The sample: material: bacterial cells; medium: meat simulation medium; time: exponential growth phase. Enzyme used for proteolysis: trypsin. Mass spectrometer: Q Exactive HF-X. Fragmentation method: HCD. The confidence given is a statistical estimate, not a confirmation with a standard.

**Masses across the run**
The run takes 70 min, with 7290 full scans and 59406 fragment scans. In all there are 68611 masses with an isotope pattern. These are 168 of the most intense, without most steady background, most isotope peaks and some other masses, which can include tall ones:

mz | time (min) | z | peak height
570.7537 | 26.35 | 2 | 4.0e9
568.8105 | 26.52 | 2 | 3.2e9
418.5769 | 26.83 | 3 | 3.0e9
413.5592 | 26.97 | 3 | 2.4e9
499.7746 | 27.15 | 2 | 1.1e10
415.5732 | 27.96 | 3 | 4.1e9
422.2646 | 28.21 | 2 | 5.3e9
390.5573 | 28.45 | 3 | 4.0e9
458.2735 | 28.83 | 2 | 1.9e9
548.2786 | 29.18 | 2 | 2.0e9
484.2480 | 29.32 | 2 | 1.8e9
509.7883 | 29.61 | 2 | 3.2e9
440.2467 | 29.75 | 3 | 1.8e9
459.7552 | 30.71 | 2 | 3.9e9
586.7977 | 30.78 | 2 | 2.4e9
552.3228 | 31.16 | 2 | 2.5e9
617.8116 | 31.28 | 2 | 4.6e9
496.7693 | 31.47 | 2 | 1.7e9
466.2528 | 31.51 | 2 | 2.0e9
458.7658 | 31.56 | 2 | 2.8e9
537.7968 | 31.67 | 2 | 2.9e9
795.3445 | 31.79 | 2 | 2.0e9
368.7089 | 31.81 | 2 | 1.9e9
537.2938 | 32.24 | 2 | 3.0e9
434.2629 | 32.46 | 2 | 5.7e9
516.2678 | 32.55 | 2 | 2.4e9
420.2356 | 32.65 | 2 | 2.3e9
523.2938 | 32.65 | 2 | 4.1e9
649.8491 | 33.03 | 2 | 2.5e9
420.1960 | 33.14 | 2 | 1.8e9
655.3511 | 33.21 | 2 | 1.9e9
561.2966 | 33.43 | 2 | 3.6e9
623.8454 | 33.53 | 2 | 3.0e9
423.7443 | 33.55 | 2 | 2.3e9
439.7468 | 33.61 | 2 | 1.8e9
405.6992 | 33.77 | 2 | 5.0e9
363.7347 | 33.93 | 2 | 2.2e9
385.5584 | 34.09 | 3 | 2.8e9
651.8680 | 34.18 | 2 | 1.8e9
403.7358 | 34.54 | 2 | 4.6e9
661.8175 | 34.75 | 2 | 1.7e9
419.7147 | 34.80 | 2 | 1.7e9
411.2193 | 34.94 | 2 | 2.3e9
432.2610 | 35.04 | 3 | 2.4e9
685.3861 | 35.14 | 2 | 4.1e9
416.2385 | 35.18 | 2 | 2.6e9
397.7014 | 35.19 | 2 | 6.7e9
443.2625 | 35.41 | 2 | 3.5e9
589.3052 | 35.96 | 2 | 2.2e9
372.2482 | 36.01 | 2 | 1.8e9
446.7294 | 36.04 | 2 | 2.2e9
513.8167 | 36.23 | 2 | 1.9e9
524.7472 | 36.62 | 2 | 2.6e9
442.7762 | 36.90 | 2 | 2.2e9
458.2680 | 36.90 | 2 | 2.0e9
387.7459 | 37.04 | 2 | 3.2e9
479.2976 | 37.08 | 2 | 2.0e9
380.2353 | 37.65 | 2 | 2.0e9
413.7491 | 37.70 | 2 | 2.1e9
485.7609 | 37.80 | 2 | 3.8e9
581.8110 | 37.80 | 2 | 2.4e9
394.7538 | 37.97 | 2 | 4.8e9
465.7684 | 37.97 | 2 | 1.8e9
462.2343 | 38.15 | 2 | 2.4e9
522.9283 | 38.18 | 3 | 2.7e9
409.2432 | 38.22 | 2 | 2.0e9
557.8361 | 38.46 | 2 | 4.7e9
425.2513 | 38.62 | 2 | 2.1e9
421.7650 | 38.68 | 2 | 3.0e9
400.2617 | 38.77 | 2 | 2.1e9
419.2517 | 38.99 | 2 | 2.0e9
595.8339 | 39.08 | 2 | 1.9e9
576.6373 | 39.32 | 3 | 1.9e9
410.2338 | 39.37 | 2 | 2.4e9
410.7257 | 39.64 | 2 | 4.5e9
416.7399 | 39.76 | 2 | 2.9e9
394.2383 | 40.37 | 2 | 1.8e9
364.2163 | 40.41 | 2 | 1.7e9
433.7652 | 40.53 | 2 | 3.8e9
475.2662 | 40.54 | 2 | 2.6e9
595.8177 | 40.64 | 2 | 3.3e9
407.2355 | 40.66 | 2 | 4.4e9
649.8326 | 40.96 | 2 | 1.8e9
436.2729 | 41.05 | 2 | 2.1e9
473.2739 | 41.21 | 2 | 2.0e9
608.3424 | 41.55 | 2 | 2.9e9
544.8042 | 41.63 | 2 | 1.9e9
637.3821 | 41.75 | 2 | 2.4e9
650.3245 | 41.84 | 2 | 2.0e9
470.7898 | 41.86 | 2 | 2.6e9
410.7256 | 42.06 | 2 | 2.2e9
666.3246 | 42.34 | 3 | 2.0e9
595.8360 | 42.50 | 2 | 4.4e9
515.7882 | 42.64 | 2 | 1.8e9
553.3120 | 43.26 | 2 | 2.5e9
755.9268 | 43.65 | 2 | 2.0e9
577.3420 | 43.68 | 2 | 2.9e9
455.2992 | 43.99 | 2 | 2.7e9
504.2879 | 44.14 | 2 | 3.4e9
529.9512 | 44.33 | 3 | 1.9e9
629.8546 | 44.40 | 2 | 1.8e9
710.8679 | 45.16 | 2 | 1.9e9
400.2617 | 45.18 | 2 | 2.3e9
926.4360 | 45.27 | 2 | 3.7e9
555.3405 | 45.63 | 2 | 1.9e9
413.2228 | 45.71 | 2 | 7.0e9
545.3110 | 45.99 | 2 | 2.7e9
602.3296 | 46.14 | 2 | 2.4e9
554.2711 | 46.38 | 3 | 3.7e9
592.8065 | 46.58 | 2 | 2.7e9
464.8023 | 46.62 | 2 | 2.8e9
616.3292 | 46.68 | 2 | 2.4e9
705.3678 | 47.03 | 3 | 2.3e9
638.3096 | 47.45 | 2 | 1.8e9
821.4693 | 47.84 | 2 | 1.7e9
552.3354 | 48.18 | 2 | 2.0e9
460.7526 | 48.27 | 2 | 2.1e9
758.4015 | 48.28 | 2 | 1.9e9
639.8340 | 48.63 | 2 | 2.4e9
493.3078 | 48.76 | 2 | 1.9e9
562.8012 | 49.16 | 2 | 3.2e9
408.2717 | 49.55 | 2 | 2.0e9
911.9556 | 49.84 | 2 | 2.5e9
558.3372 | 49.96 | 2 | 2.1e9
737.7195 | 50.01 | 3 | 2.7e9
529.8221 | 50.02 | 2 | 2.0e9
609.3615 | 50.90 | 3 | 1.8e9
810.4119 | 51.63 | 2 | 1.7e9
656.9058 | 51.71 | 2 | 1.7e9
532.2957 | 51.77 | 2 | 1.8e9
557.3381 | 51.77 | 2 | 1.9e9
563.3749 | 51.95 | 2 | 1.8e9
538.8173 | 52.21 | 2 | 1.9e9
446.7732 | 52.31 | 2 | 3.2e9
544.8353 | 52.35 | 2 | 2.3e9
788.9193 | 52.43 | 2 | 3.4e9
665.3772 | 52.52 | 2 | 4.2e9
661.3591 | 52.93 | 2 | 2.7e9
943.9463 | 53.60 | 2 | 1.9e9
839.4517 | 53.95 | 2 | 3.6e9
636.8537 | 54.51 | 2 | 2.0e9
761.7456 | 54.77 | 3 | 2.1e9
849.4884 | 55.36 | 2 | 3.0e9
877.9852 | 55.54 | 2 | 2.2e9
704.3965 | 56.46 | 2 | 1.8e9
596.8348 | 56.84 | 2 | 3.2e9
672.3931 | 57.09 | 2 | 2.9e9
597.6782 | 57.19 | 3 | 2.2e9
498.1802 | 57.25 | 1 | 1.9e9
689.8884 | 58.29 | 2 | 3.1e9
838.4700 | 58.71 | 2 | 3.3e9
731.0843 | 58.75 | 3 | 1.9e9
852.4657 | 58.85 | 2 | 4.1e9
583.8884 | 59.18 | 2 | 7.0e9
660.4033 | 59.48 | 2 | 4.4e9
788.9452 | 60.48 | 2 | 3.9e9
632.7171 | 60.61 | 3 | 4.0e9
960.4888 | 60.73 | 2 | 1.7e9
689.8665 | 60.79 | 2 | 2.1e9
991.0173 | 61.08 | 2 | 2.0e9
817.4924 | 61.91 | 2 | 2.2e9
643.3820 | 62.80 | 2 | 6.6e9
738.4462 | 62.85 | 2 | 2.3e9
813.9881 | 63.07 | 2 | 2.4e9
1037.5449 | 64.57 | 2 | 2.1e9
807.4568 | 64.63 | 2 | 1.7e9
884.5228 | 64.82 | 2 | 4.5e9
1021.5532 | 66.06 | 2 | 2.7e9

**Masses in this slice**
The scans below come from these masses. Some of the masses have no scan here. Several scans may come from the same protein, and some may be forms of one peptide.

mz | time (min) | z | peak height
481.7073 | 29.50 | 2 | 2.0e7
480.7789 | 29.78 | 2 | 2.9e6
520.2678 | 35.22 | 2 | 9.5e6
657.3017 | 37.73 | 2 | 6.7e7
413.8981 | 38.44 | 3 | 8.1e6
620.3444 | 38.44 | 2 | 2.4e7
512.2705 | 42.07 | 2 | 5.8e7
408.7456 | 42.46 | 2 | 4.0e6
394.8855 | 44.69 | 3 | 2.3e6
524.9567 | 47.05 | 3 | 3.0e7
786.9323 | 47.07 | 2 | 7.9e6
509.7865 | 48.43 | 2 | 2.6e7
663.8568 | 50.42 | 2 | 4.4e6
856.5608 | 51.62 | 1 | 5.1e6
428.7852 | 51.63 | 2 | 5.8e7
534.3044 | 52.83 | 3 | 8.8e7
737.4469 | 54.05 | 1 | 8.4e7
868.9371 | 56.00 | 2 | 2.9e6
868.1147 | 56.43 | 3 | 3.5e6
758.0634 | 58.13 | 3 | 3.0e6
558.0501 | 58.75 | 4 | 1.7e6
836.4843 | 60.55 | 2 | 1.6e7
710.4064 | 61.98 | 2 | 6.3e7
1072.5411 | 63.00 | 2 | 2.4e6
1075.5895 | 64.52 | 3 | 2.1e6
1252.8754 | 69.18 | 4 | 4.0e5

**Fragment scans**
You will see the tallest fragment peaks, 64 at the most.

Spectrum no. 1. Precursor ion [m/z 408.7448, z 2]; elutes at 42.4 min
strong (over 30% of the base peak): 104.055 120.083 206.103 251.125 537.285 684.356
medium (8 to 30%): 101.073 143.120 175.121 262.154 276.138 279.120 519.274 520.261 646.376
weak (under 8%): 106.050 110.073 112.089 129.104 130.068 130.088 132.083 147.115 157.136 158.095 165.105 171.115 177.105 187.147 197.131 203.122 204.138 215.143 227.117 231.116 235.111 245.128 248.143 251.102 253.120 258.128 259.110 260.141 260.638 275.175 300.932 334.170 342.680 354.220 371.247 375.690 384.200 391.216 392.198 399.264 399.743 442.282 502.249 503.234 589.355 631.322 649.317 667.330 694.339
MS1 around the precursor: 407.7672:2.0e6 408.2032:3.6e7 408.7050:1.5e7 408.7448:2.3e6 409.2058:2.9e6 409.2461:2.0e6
Assignments:
175.121: y1 +R
371.247: y3 +PV
442.282: y4 +A
589.355: y5 +F
646.376: y6 +G
171.115: b2 +GI
158.095: y1-NH3
354.220: y3-NH3
143.120: a2
399.743: precursor-H2O++
112.089: imm. R-NH3
120.083: imm. F
Sequence: GIGFAPVR - 0.80; alternatively anything else - 0.20
Protein: Adenine phosphoribosyltransferase (apt, A0A1D2L5C2), if the peptide is right

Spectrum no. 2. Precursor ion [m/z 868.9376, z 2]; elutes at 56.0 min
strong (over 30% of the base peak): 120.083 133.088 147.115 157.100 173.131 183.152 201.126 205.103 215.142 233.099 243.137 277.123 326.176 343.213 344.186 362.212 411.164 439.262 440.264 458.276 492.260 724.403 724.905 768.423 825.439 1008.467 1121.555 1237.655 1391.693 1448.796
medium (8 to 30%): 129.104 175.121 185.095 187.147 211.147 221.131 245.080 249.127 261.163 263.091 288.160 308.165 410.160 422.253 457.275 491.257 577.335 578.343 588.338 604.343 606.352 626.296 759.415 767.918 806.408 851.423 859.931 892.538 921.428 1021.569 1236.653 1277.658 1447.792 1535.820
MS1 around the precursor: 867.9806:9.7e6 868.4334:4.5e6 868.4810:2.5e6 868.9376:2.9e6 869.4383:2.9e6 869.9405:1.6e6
Assignments:
175.121: y1 +R
343.213: y3 +PA
806.408: y6 +WNY
921.428: y7 +D
1008.467: y8 +S
1121.555: y9 +L
1277.658: y11 +GV
1391.693: y12 +N
233.099: b2 +TM
205.103: a2
859.931: precursor-H2O++
Sequence: TMINGVLSDWNYPAR - 0.99
Protein: Copper ABC transporter permease (CNY62_04030, A0A1D2LZ09)

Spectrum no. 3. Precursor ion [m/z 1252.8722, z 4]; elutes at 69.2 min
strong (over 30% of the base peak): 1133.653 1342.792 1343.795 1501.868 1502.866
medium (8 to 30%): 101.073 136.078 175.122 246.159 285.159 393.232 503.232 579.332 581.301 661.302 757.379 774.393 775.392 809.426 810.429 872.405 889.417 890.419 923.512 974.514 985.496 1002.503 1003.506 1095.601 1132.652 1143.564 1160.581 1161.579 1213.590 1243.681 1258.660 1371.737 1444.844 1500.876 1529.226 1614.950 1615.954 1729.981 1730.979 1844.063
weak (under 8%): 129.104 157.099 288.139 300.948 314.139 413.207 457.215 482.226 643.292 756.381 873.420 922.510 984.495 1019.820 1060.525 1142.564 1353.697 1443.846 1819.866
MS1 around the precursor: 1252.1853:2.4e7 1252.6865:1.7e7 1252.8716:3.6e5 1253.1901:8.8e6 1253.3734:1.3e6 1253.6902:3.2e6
Assignments: no assignments
Sequence: no confident match

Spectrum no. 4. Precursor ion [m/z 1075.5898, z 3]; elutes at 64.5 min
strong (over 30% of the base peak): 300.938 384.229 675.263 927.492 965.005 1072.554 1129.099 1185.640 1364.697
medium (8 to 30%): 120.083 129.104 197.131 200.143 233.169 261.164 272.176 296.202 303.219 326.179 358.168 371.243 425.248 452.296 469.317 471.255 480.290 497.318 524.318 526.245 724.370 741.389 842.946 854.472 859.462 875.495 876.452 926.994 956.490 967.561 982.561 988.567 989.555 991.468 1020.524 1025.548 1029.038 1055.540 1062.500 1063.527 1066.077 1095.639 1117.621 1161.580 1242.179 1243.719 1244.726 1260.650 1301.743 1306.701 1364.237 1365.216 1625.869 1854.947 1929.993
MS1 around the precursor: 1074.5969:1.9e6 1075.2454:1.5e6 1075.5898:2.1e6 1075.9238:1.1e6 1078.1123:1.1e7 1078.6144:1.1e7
Assignments: no assignments
Sequence: unidentified

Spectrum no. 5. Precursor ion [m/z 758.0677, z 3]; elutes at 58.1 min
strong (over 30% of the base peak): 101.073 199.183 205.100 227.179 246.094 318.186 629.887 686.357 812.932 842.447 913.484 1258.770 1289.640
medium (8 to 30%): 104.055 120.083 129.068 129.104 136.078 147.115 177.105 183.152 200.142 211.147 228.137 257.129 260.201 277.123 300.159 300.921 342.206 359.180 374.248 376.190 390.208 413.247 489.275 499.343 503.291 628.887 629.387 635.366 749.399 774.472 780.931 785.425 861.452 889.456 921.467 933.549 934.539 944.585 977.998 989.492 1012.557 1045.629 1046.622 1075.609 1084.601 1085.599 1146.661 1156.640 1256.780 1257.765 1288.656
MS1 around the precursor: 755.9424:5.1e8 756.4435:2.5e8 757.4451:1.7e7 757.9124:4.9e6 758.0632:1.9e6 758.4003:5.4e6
Assignments:
147.115: y1 +K
499.343: y4 +PVR
774.472: y7 +GFA
944.585: y9 +GI
1146.661: y11 +AM
812.932: y15++
921.467: y17++ +GC(cam)
977.998: y18++ +I
205.100: b2 +GF
318.186: b3 +I
129.104: y1-H2O
780.931: y15-CH4SO++
889.456: y17-CH4SO++
177.105: a2
228.137: GIG internal
359.180: MGIG internal
104.055: imm. M
120.083: imm. F
136.078: imm. Y
Sequence: GFIIGC(cam)PM(ox)AYAMGIGFAPVRK - 0.90
Protein: Adenine phosphoribosyltransferase (apt, A0A1D2L5C2)
Another precursor seems to contribute: ILFEVAGVPEDVAR, 2+, precursor 757.92. Ions: b2 227.179, b3 374.248, b4 503.291, y6 686.357, y7 785.425, y8 842.447, y9 913.484, y10 1012.557

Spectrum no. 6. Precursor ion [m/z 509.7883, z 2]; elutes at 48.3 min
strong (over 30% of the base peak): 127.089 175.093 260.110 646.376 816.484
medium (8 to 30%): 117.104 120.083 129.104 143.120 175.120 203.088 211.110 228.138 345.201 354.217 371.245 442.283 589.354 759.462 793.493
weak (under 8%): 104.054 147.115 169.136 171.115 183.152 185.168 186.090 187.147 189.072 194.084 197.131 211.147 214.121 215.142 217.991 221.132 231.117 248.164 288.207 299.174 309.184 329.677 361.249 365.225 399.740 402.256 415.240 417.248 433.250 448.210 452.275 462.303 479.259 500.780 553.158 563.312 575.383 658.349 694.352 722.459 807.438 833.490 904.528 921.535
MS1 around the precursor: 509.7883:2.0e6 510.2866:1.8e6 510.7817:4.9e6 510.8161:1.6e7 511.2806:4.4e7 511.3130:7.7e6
Assignments:
175.120: y1 +R
371.245: y3 +PV
442.283: y4 +A
589.354: y5 +F
646.376: y6 +G
759.462: y7 +I
816.484: y8 +G
203.088: b2 +AM
260.110: b3 +G
354.217: y3-NH3
175.093: a2
500.780: precursor-H2O++
143.120: GI-CO internal
169.136: PV-CO internal
171.115: GI internal
189.072: MG internal
197.131: PV internal
228.138: GIG internal
415.240: FAPV internal
104.054: imm. M
120.083: imm. F
Sequence: AMGIGFAPVR - 0.99
Protein: Adenine phosphoribosyltransferase (apt, A0A1D2L5C2)

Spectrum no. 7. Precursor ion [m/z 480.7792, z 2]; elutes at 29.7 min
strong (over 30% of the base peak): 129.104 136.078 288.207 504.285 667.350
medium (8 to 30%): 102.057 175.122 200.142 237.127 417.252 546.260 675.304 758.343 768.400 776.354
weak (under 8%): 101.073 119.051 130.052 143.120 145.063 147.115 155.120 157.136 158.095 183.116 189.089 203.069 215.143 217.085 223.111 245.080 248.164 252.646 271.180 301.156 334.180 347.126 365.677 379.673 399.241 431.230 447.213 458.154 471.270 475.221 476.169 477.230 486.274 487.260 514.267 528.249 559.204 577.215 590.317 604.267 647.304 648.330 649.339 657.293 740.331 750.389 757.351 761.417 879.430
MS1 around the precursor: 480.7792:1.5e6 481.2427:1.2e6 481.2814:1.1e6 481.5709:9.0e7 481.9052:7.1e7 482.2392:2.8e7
Assignments:
147.115: y1 +K
248.164: y2 +T
648.330: y6
761.417: y7 +L
200.142: b2 +AK
129.104: y1-H2O
183.116: b2-NH3
Sequence: AKLGDIDTK - 0.90
Protein: Adenine phosphoribosyltransferase (apt, A0A1D2L5C2)
Another precursor seems to contribute: AKGSSDETYSELR, 3+, precursor 481.57. Ions: y1 175.122, y2 288.207, y3 417.252, b5 431.230, y4 504.285, b6 546.260, y5 667.350, b7 675.304, y6 768.400, b8 776.354

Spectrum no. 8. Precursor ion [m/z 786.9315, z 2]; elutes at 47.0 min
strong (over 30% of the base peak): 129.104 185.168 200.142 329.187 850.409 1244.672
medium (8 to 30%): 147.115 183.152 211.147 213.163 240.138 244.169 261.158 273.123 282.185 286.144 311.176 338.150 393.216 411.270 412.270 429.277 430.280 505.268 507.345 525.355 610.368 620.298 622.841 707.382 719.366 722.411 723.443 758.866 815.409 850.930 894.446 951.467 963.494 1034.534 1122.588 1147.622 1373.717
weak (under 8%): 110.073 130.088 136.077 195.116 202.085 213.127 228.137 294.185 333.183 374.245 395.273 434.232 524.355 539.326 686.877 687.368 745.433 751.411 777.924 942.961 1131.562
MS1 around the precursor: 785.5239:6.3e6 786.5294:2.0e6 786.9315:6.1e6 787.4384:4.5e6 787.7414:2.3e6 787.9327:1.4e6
Assignments:
147.115: y1 +K
333.183: y3 +GE
434.232: y4 +T
505.268: y5 +A
620.298: y6 +D
719.366: y7 +V
850.409: y8 +M
963.494: y9 +I
1034.534: y10 +A
1147.622: y11 +L
1244.672: y12 +P
622.841: y12++
1373.717: y13 +E
687.368: y13++
751.411: y14++ +K
200.142: b2 +AK
329.187: b3 +E
539.326: b5 +PL
610.368: b6 +A
723.443: b7 +I
129.104: y1-H2O
130.088: y1-NH3
311.176: b3-H2O
777.924: precursor-H2O++
183.152: PL-CO internal
211.147: PL internal
282.185: PLA internal
286.144: VDA internal
395.273: PLAI internal
Sequence: AKEPLAIMVDATGEK - 0.99
Protein: Metal-dependent carboxypeptidase (ypwA, A0A2X0QIF6)

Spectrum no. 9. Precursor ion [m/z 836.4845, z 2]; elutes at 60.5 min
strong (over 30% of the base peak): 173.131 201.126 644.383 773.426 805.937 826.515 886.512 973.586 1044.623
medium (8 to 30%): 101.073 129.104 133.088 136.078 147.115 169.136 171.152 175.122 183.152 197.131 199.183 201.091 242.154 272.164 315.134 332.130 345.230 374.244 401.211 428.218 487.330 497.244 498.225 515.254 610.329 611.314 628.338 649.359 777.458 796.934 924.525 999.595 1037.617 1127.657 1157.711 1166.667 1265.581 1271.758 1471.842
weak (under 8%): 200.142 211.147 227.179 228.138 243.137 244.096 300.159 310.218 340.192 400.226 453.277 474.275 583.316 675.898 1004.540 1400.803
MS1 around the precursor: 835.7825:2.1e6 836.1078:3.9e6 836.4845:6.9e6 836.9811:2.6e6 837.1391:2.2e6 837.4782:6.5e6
Assignments:
147.115: y1 +K
374.244: y4 +AGV
487.330: y5 +I
826.515: y8 +PLE
973.586: y9 +F
1044.623: y10 +A
1157.711: y11 +I
1271.758: y12 +N
1400.803: y13 +E
1471.842: y14 +A
201.126: b2 +TV
272.164: b3 +A
401.211: b4 +E
515.254: b5 +N
628.338: b6 +I
129.104: y1-H2O
497.244: b5-H2O
498.225: b5-NH3
610.329: b6-H2O
611.314: b6-NH3
173.131: a2
183.152: PL-CO internal
200.142: NI-CO internal
201.091: AE internal
211.147: PL internal
228.138: NI internal
242.154: IAG internal
243.137: LE internal
244.096: EN internal
300.159: VAE internal
315.134: AEN internal
340.192: PLE internal
428.218: AENI internal
453.277: PLEI internal
Sequence: TVAENIAFPLEIAGVK - 0.99
Protein: Methionine ABC transporter (ATP-binding protein) (metN, A0A2X0RZC7)

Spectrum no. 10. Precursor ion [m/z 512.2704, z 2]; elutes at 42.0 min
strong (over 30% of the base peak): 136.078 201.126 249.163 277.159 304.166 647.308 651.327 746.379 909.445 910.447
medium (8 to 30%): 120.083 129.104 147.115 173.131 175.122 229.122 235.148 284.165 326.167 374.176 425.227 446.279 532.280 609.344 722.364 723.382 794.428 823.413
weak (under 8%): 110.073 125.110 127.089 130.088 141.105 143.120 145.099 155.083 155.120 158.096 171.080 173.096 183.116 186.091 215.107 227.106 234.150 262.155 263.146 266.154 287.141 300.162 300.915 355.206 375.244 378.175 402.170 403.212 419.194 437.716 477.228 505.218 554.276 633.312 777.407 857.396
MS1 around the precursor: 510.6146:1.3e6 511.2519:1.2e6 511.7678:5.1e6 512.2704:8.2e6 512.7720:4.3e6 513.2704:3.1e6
Assignments:
147.115: y1 +K
425.227: y3 +FM
554.276: y4 +E
651.327: y5 +P
326.167: y5++
722.364: y6 +A
823.413: y7 +T
910.447: y8 +S
201.126: b2 +LS
746.379: b7
129.104: y1-H2O
130.088: y1-NH3
633.312: y5-H2O
183.116: b2-H2O
284.165: b3-H2O
355.206: b4-H2O
173.131: a2
374.176: PEF internal
505.218: PEFM internal
120.083: imm. F
Sequence: LSTAPEFMK - 0.99
Protein: Metal-dependent carboxypeptidase (ypwA, A0A2X0QIF6)
Another precursor seems to contribute: DLANYAISR, 2+, precursor 511.77. Ions: y1 175.122, b2 229.122, y2 262.155, b3 300.162, y4 446.279, y5 609.344, y7 794.428

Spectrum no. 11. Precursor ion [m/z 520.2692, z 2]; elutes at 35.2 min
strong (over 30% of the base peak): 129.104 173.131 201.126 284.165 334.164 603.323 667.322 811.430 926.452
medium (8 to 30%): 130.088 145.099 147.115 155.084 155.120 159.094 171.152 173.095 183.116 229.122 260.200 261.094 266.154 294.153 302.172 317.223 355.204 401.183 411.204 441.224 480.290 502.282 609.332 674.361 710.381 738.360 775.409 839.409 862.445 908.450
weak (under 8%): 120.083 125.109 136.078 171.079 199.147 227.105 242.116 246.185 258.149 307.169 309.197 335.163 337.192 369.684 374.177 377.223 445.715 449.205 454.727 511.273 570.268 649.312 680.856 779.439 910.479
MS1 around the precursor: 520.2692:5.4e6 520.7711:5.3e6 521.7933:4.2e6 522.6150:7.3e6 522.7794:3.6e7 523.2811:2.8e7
Against scan 10, this peptide measures about 16.00 Da heavier. The peaks in common include that scan's b2 and y1. Shifted by that mass, divided by the ion's charge: scan 10's y3 to 441.224, y4 to 570.268, y5 to 667.322, y5++ to 334.164, y6 to 738.360.
Assignments:
147.115: y1 +K
294.153: y2 +M(ox)
441.224: y3 +F
570.268: y4 +E
667.322: y5 +P
334.164: y5++
738.360: y6 +A
369.684: y6++
839.409: y7 +T
201.126: b2 +LS
302.172: b3 +T
129.104: y1-H2O
130.088: y1-NH3
377.223: y3-CH4SO
603.323: y5-CH4SO
649.312: y5-H2O
674.361: y6-CH4SO
775.409: y7-CH4SO
411.204: y7-H2O++
862.445: y8-CH4SO
183.116: b2-H2O
284.165: b3-H2O
355.204: b4-H2O
173.131: a2
145.099: TA-CO internal
155.084: TA-H2O internal
173.095: TA internal
227.105: PE internal
374.177: PEF internal
120.083: imm. F
Sequence: LSTAPEFM(ox)K - 0.99
Protein: Metal-dependent carboxypeptidase (ypwA, A0A2X0QIF6)

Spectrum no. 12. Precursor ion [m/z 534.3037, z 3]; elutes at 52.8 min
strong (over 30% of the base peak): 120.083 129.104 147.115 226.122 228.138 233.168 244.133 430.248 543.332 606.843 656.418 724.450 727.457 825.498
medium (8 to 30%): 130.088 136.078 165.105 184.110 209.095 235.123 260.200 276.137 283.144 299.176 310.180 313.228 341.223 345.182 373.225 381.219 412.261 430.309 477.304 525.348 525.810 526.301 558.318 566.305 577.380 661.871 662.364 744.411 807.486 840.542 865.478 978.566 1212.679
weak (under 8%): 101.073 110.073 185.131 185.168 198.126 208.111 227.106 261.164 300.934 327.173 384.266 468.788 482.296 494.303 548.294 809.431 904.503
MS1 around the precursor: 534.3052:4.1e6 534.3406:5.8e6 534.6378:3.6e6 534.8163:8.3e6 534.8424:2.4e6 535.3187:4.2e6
Assignments:
147.115: y1 +K
310.180: y2 +Y
381.219: y3 +A
494.303: y4 +I
865.478: y7 +EEI
978.566: y8 +L
558.318: y9++ +H
1212.679: y10 +P
606.843: y10++
744.411: y12++ +FQ
261.164: b2 +IF
129.104: y1-H2O
130.088: y1-NH3
661.871: y11-H2O++
662.364: y11-NH3++
233.168: a2
101.073: imm. Q
110.073: imm. H
120.083: imm. F
136.078: imm. Y
Sequence: IFQPHLEEIIAYK - 0.99
Protein: Metal-dependent carboxypeptidase (ypwA, A0A2X0QIF6)
Another precursor seems to contribute: AGVIALLGPTR, 2+, precursor 534.34. Ions: b3 228.138, b4 341.223, y3 373.225, b5 412.261, y4 430.248, b6 525.348, y5 543.332, y6 656.418, y7 727.457, y8 840.542

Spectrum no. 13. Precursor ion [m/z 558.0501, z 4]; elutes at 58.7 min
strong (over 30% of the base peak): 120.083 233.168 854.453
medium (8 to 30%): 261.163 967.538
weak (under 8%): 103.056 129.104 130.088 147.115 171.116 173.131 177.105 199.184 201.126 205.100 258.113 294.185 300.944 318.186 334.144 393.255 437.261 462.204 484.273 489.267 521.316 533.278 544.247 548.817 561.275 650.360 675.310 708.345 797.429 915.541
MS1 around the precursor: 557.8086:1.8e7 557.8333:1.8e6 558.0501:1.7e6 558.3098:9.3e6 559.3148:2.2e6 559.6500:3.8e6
Assignments: no assignments
Sequence: no confident match

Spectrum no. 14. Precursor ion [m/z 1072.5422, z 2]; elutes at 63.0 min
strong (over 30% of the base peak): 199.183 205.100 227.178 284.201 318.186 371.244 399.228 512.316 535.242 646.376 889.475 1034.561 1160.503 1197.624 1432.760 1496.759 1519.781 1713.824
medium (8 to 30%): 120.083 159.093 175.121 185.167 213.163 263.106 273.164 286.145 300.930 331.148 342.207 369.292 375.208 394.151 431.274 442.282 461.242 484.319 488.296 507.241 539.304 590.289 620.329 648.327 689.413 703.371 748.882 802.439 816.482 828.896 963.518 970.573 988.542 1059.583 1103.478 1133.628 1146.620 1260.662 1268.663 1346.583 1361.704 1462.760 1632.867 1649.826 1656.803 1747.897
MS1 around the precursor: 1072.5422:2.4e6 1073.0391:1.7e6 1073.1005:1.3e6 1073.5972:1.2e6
Compared with scan 5, the neutral mass is about 128.11 Da lighter. The peaks in common include scan 5's b2 and b3. Shifted by that mass, divided by the ion's charge: that scan's y7 to 646.376 (y6 here), y9 to 816.482 (y8 here), y15++ to 748.882 (y14++ here).
Assignments:
175.121: y1 +R
371.244: y3 +PV
442.282: y4 +A
646.376: y6 +GF
816.482: y8 +GI
963.518: y9 +M(ox)
1034.561: y10 +A
1197.624: y11 +Y
1268.663: y12 +A
1496.759: y14 +PM
748.882: y14++
1656.803: y15 +C(cam)
828.896: y15++
1713.824: y16 +G
205.100: b2 +GF
318.186: b3 +I
431.274: b4 +I
488.296: b5 +G
648.327: b6 +C(cam)
1133.628: y11-CH4SO
1432.760: y14-CH4SO
1649.826: y16-CH4SO
620.329: a6
331.148: IGC(cam) internal
375.208: GIGF internal
120.083: imm. F
Sequence: GFIIGC(cam)PMAYAM(ox)GIGFAPVR - 0.99
Protein: Adenine phosphoribosyltransferase (apt, A0A1D2L5C2)
Another precursor seems to contribute: IIGIDLGTTNSAVSVLEGGEAK, 2+, precursor 1072.59. Ions: b2 227.178, b3 284.201, y5 461.242, b5 512.316, y6 590.289, y7 703.371, y8 802.439, y9 889.475, y10 988.542, y11 1059.583, y12 1146.620, y13 1260.662, y14 1361.704, y15 1462.760, y16 1519.781, y17 1632.867, y18 1747.897

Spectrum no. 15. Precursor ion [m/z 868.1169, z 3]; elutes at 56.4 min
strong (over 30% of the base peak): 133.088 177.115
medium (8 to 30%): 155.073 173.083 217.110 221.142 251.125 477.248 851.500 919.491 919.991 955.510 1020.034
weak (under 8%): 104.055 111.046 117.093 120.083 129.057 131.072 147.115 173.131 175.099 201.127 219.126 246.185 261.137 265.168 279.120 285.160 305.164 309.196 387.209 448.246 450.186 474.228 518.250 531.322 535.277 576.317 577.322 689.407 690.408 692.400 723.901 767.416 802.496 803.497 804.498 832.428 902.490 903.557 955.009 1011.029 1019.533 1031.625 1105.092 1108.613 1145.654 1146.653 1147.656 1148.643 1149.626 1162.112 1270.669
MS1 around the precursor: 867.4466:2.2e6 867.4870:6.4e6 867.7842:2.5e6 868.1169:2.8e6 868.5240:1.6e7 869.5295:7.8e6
Assignments:
147.115: y1 +K
246.185: y2 +V
448.246: y4 +SD
1270.669: y11
919.491: y17++
955.009: y18++ +A
1019.533: y19++ +E
279.120: b2 +MF
450.186: b4 +NG
251.125: a2
104.055: imm. M
120.083: imm. F
919.991: y17++ 13C
955.510: y18++ 13C
1020.034: y19++ 13C
Sequence: MFNGLEAPTQGAIHINDVMISDVK selected as M+2 - 0.90
Protein: Methionine ABC transporter (ATP-binding protein) (metN, A0A2X0RZC7)

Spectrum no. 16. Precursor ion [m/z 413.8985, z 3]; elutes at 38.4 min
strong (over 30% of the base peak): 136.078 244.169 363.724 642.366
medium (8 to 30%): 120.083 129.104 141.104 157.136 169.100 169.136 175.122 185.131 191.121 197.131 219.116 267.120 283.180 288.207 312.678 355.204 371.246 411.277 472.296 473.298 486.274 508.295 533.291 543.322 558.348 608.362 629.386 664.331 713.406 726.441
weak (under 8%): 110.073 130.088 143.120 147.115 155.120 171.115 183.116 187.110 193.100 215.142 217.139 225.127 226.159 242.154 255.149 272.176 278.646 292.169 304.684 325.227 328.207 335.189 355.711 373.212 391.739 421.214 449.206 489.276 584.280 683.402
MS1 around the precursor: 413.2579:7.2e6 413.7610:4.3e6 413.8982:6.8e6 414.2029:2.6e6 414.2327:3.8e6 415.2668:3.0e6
Assignments:
147.115: y1 +K
244.169: y2 +P
373.212: y3 +E
187.110: y3++
543.322: y5 +GI
292.169: b2 +YK
421.214: b3 +E
584.280: b4 +Y
129.104: y1-H2O
130.088: y1-NH3
226.159: y2-H2O
355.204: y3-H2O
136.078: imm. Y
Sequence: YKEYLGIEPK - 0.99
Protein: Metal-dependent carboxypeptidase (ypwA, A0A2X0QIF6)
Another precursor seems to contribute: IAGVDVPR, 2+, precursor 413.75. Ions: y1 175.122, b2 185.131, b3 242.154, y2 272.176, y3 371.246, y4 486.274, y6 642.366, y7 713.406

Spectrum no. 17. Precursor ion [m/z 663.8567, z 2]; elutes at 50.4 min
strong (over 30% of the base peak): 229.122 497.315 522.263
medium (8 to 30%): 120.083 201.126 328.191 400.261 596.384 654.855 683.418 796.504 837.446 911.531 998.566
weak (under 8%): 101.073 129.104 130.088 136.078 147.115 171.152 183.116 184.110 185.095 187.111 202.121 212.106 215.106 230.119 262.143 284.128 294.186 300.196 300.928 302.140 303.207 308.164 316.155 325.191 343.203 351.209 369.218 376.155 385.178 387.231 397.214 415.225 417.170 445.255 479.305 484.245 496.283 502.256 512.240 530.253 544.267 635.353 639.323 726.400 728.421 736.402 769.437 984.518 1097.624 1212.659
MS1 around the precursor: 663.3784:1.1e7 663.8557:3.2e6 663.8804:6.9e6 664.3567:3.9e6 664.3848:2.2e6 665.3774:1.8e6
Assignments:
147.115: y1 +K
262.143: y2 +D
522.263: y4 +PY
635.353: y5 +I
736.402: y6 +T
837.446: y7 +T
984.518: y8 +F
230.119: b2 +QT
343.203: b3 +I
129.104: y1-H2O
130.088: y1-NH3
484.245: y8-NH3++
212.106: b2-H2O
325.191: b3-H2O
101.073: a1
202.121: a2
654.855: precursor-H2O++
376.155: PYD internal
120.083: imm. F
136.078: imm. Y
Sequence: QTIFTTIPYDK - 0.90
Protein: Copper ABC transporter permease (CNY62_04030, A0A1D2LZ09)
Another precursor seems to contribute: LDVSDLSVPPGVK, 2+, precursor 663.38. Ions: b2 229.122, y3 303.207, b3 328.191, y4 400.261, b4 415.225, y5 497.315, b5 530.253, y6 596.384, y7 683.418, y8 796.504, y9 911.531, y10 998.566, y12 1212.659

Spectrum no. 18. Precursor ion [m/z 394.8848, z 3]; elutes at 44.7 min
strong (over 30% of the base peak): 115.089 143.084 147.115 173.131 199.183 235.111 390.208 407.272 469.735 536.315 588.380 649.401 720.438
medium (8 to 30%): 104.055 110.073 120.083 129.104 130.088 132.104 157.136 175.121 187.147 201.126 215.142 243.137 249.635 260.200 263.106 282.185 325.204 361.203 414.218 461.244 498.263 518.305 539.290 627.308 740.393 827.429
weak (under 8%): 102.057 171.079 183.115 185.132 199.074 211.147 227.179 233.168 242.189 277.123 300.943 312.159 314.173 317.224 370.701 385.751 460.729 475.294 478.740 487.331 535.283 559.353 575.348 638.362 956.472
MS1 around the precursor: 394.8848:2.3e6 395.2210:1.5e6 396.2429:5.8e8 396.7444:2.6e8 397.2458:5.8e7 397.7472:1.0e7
Assignments:
175.121: y1 +R
361.203: y2 +W
498.263: y3 +H
249.635: y3++
627.308: y4 +E
740.393: y5 +L
370.701: y5++
827.429: y6 +S
414.218: y6++
956.472: y7 +E
478.740: y7++
535.283: y8++ +I
227.179: b2 +LI
469.735: y7-H2O++
199.183: a2
102.057: imm. E
110.073: imm. H
Sequence: LIESLEHWR - 0.99
Protein: ABC transporter ATP-binding protein (CNY62_06685, A0A291BY22)

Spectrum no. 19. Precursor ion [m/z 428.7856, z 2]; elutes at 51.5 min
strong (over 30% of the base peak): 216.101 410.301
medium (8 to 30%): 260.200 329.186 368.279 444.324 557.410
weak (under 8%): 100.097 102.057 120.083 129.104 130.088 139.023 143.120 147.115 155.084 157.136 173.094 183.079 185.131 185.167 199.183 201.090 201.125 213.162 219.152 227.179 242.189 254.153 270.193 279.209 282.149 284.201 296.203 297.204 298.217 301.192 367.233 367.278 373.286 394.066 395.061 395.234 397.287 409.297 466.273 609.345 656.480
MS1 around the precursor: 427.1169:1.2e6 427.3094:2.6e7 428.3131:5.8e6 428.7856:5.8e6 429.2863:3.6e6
Assignments:
147.115: y1 +K
260.200: y2 +L
373.286: y3 +L
444.324: y4 +A
557.410: y5 +I
279.209: y5++
656.480: y6 +V
201.090: b2 +EA
129.104: y1-H2O
130.088: y1-NH3
242.189: y2-H2O
183.079: b2-H2O
282.149: b3-H2O
395.234: b4-H2O
466.273: b5-H2O
102.057: a1
173.094: a2
284.201: AVI internal
298.217: IAL internal
397.287: VIAL internal
Sequence: EAVIALLK - 0.99
Protein: Metal-dependent carboxypeptidase (ypwA, A0A2X0QIF6)

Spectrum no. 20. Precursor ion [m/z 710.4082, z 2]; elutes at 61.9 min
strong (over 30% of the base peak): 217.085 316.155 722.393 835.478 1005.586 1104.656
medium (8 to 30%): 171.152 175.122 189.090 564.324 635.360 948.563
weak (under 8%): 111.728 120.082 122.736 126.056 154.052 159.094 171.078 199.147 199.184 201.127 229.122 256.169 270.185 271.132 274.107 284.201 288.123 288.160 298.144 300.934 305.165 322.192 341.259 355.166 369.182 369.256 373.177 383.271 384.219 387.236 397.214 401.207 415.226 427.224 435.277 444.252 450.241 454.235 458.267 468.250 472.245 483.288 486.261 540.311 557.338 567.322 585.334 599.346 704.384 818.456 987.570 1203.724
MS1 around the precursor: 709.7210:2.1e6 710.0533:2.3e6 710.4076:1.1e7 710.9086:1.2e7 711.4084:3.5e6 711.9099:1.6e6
Assignments:
175.122: y1 +R
322.192: y2 +F
435.277: y3 +I
564.324: y4 +E
635.360: y5 +A
722.393: y6 +S
835.478: y7 +L
948.563: y8 +L
1005.586: y9 +G
1104.656: y10 +V
1203.724: y11 +V
217.085: b2 +SE
316.155: b3 +V
415.226: b4 +V
472.245: b5 +G
585.334: b6 +L
305.165: y2-NH3
704.384: y6-H2O
818.456: y7-NH3
987.570: y9-H2O
298.144: b3-H2O
397.214: b4-H2O
454.235: b5-H2O
567.322: b6-H2O
189.090: a2
288.160: a3
444.252: a5
557.338: a6
171.152: VV-CO internal
199.147: VV internal
201.127: LS internal
229.122: EV internal
256.169: VVG internal
270.185: VGL internal
284.201: GLL internal
288.123: SAE internal
369.256: VVGL internal
383.271: VGLL internal
401.207: LSAE internal
120.082: imm. F
Sequence: SEVVGLLSAEIFR - 0.99
Protein: Metal-dependent carboxypeptidase (ypwA, A0A2X0QIF6)

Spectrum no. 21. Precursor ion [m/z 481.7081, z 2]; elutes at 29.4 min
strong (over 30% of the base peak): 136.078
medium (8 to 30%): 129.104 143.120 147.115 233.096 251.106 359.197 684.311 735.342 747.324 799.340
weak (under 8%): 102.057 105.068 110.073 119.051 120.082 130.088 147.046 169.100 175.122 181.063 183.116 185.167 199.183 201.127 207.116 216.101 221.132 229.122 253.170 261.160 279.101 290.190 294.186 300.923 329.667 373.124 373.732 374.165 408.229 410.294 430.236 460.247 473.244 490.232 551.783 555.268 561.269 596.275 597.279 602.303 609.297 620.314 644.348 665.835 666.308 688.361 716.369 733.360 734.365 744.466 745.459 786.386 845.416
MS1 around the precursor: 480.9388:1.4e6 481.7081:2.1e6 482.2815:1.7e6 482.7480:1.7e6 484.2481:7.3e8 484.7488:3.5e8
Assignments:
147.115: y1 +K
294.186: y2 +F
408.229: y3 +N
555.268: y4 +M(ox)
684.311: y5 +E
799.340: y6 +D
279.101: b2 +YD
129.104: y1-H2O
130.088: y1-NH3
620.314: y5-CH4SO
666.308: y5-H2O
735.342: y6-CH4SO
251.106: a2
102.057: imm. E
120.082: imm. F
136.078: imm. Y
Sequence: YDEM(ox)NFK - 0.99
Protein: Metal-dependent carboxypeptidase (ypwA, A0A2X0QIF6)

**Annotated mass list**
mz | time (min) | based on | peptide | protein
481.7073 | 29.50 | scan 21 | YDEM(ox)NFK | ypwA
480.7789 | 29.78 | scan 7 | AKLGDIDTK | apt
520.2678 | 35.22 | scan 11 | LSTAPEFM(ox)K | ypwA
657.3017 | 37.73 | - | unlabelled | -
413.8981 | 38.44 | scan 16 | YKEYLGIEPK | ypwA
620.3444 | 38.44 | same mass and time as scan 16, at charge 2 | YKEYLGIEPK | ypwA
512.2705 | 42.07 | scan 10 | LSTAPEFMK | ypwA
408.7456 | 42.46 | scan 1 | GIGFAPVR (uncertain) | apt, if the peptide is right
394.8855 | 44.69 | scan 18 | LIESLEHWR | ABC transporter ATP-binding protein (A0A291BY22)
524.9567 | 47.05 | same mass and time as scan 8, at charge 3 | AKEPLAIMVDATGEK | ypwA
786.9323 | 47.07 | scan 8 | AKEPLAIMVDATGEK | ypwA
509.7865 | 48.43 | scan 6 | AMGIGFAPVR | apt
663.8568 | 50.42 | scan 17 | QTIFTTIPYDK | Copper ABC transporter permease (A0A1D2LZ09)
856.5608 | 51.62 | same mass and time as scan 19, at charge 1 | EAVIALLK | ypwA
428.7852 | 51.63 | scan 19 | EAVIALLK | ypwA
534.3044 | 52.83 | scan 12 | IFQPHLEEIIAYK | ypwA
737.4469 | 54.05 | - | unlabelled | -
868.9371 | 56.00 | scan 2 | TMINGVLSDWNYPAR | Copper ABC transporter permease (A0A1D2LZ09)
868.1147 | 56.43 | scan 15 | MFNGLEAPTQGAIHINDVMISDVK selected as M+2 | metN
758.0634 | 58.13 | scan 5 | GFIIGC(cam)PM(ox)AYAMGIGFAPVRK | apt
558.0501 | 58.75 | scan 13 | unlabelled | -
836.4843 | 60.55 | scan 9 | TVAENIAFPLEIAGVK | metN
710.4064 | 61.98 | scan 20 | SEVVGLLSAEIFR | ypwA
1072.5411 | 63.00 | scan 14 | GFIIGC(cam)PMAYAM(ox)GIGFAPVR | apt
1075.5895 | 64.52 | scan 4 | unlabelled | -
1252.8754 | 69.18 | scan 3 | unlabelled | -

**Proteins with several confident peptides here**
- Scans 2 and 17: 2 peptides of Copper ABC transporter permease (CNY62_04030, A0A1D2LZ09). These scans cover residues 459-473 and 791-801 of its 870 residues.
- Scans 5, 6, 7 and 14: 4 peptides of Adenine phosphoribosyltransferase (apt, A0A1D2L5C2). These scans cover residues 62-82 and 160-168 of its 173 residues. Scan 1 may belong here too.
- Scans 8, 10, 11, 12, 16, 19, 20 and 21: 7 peptides of Metal-dependent carboxypeptidase (ypwA, A0A2X0QIF6). These scans cover residues 45-66, 129-141, 180-187, 252-258, 389-398 and 467-481 of its 502 residues.
- Scans 9 and 15: 2 peptides of Methionine ABC transporter (ATP-binding protein) (metN, A0A2X0RZC7). These scans cover residues 50-73 and 98-113 of its 340 residues.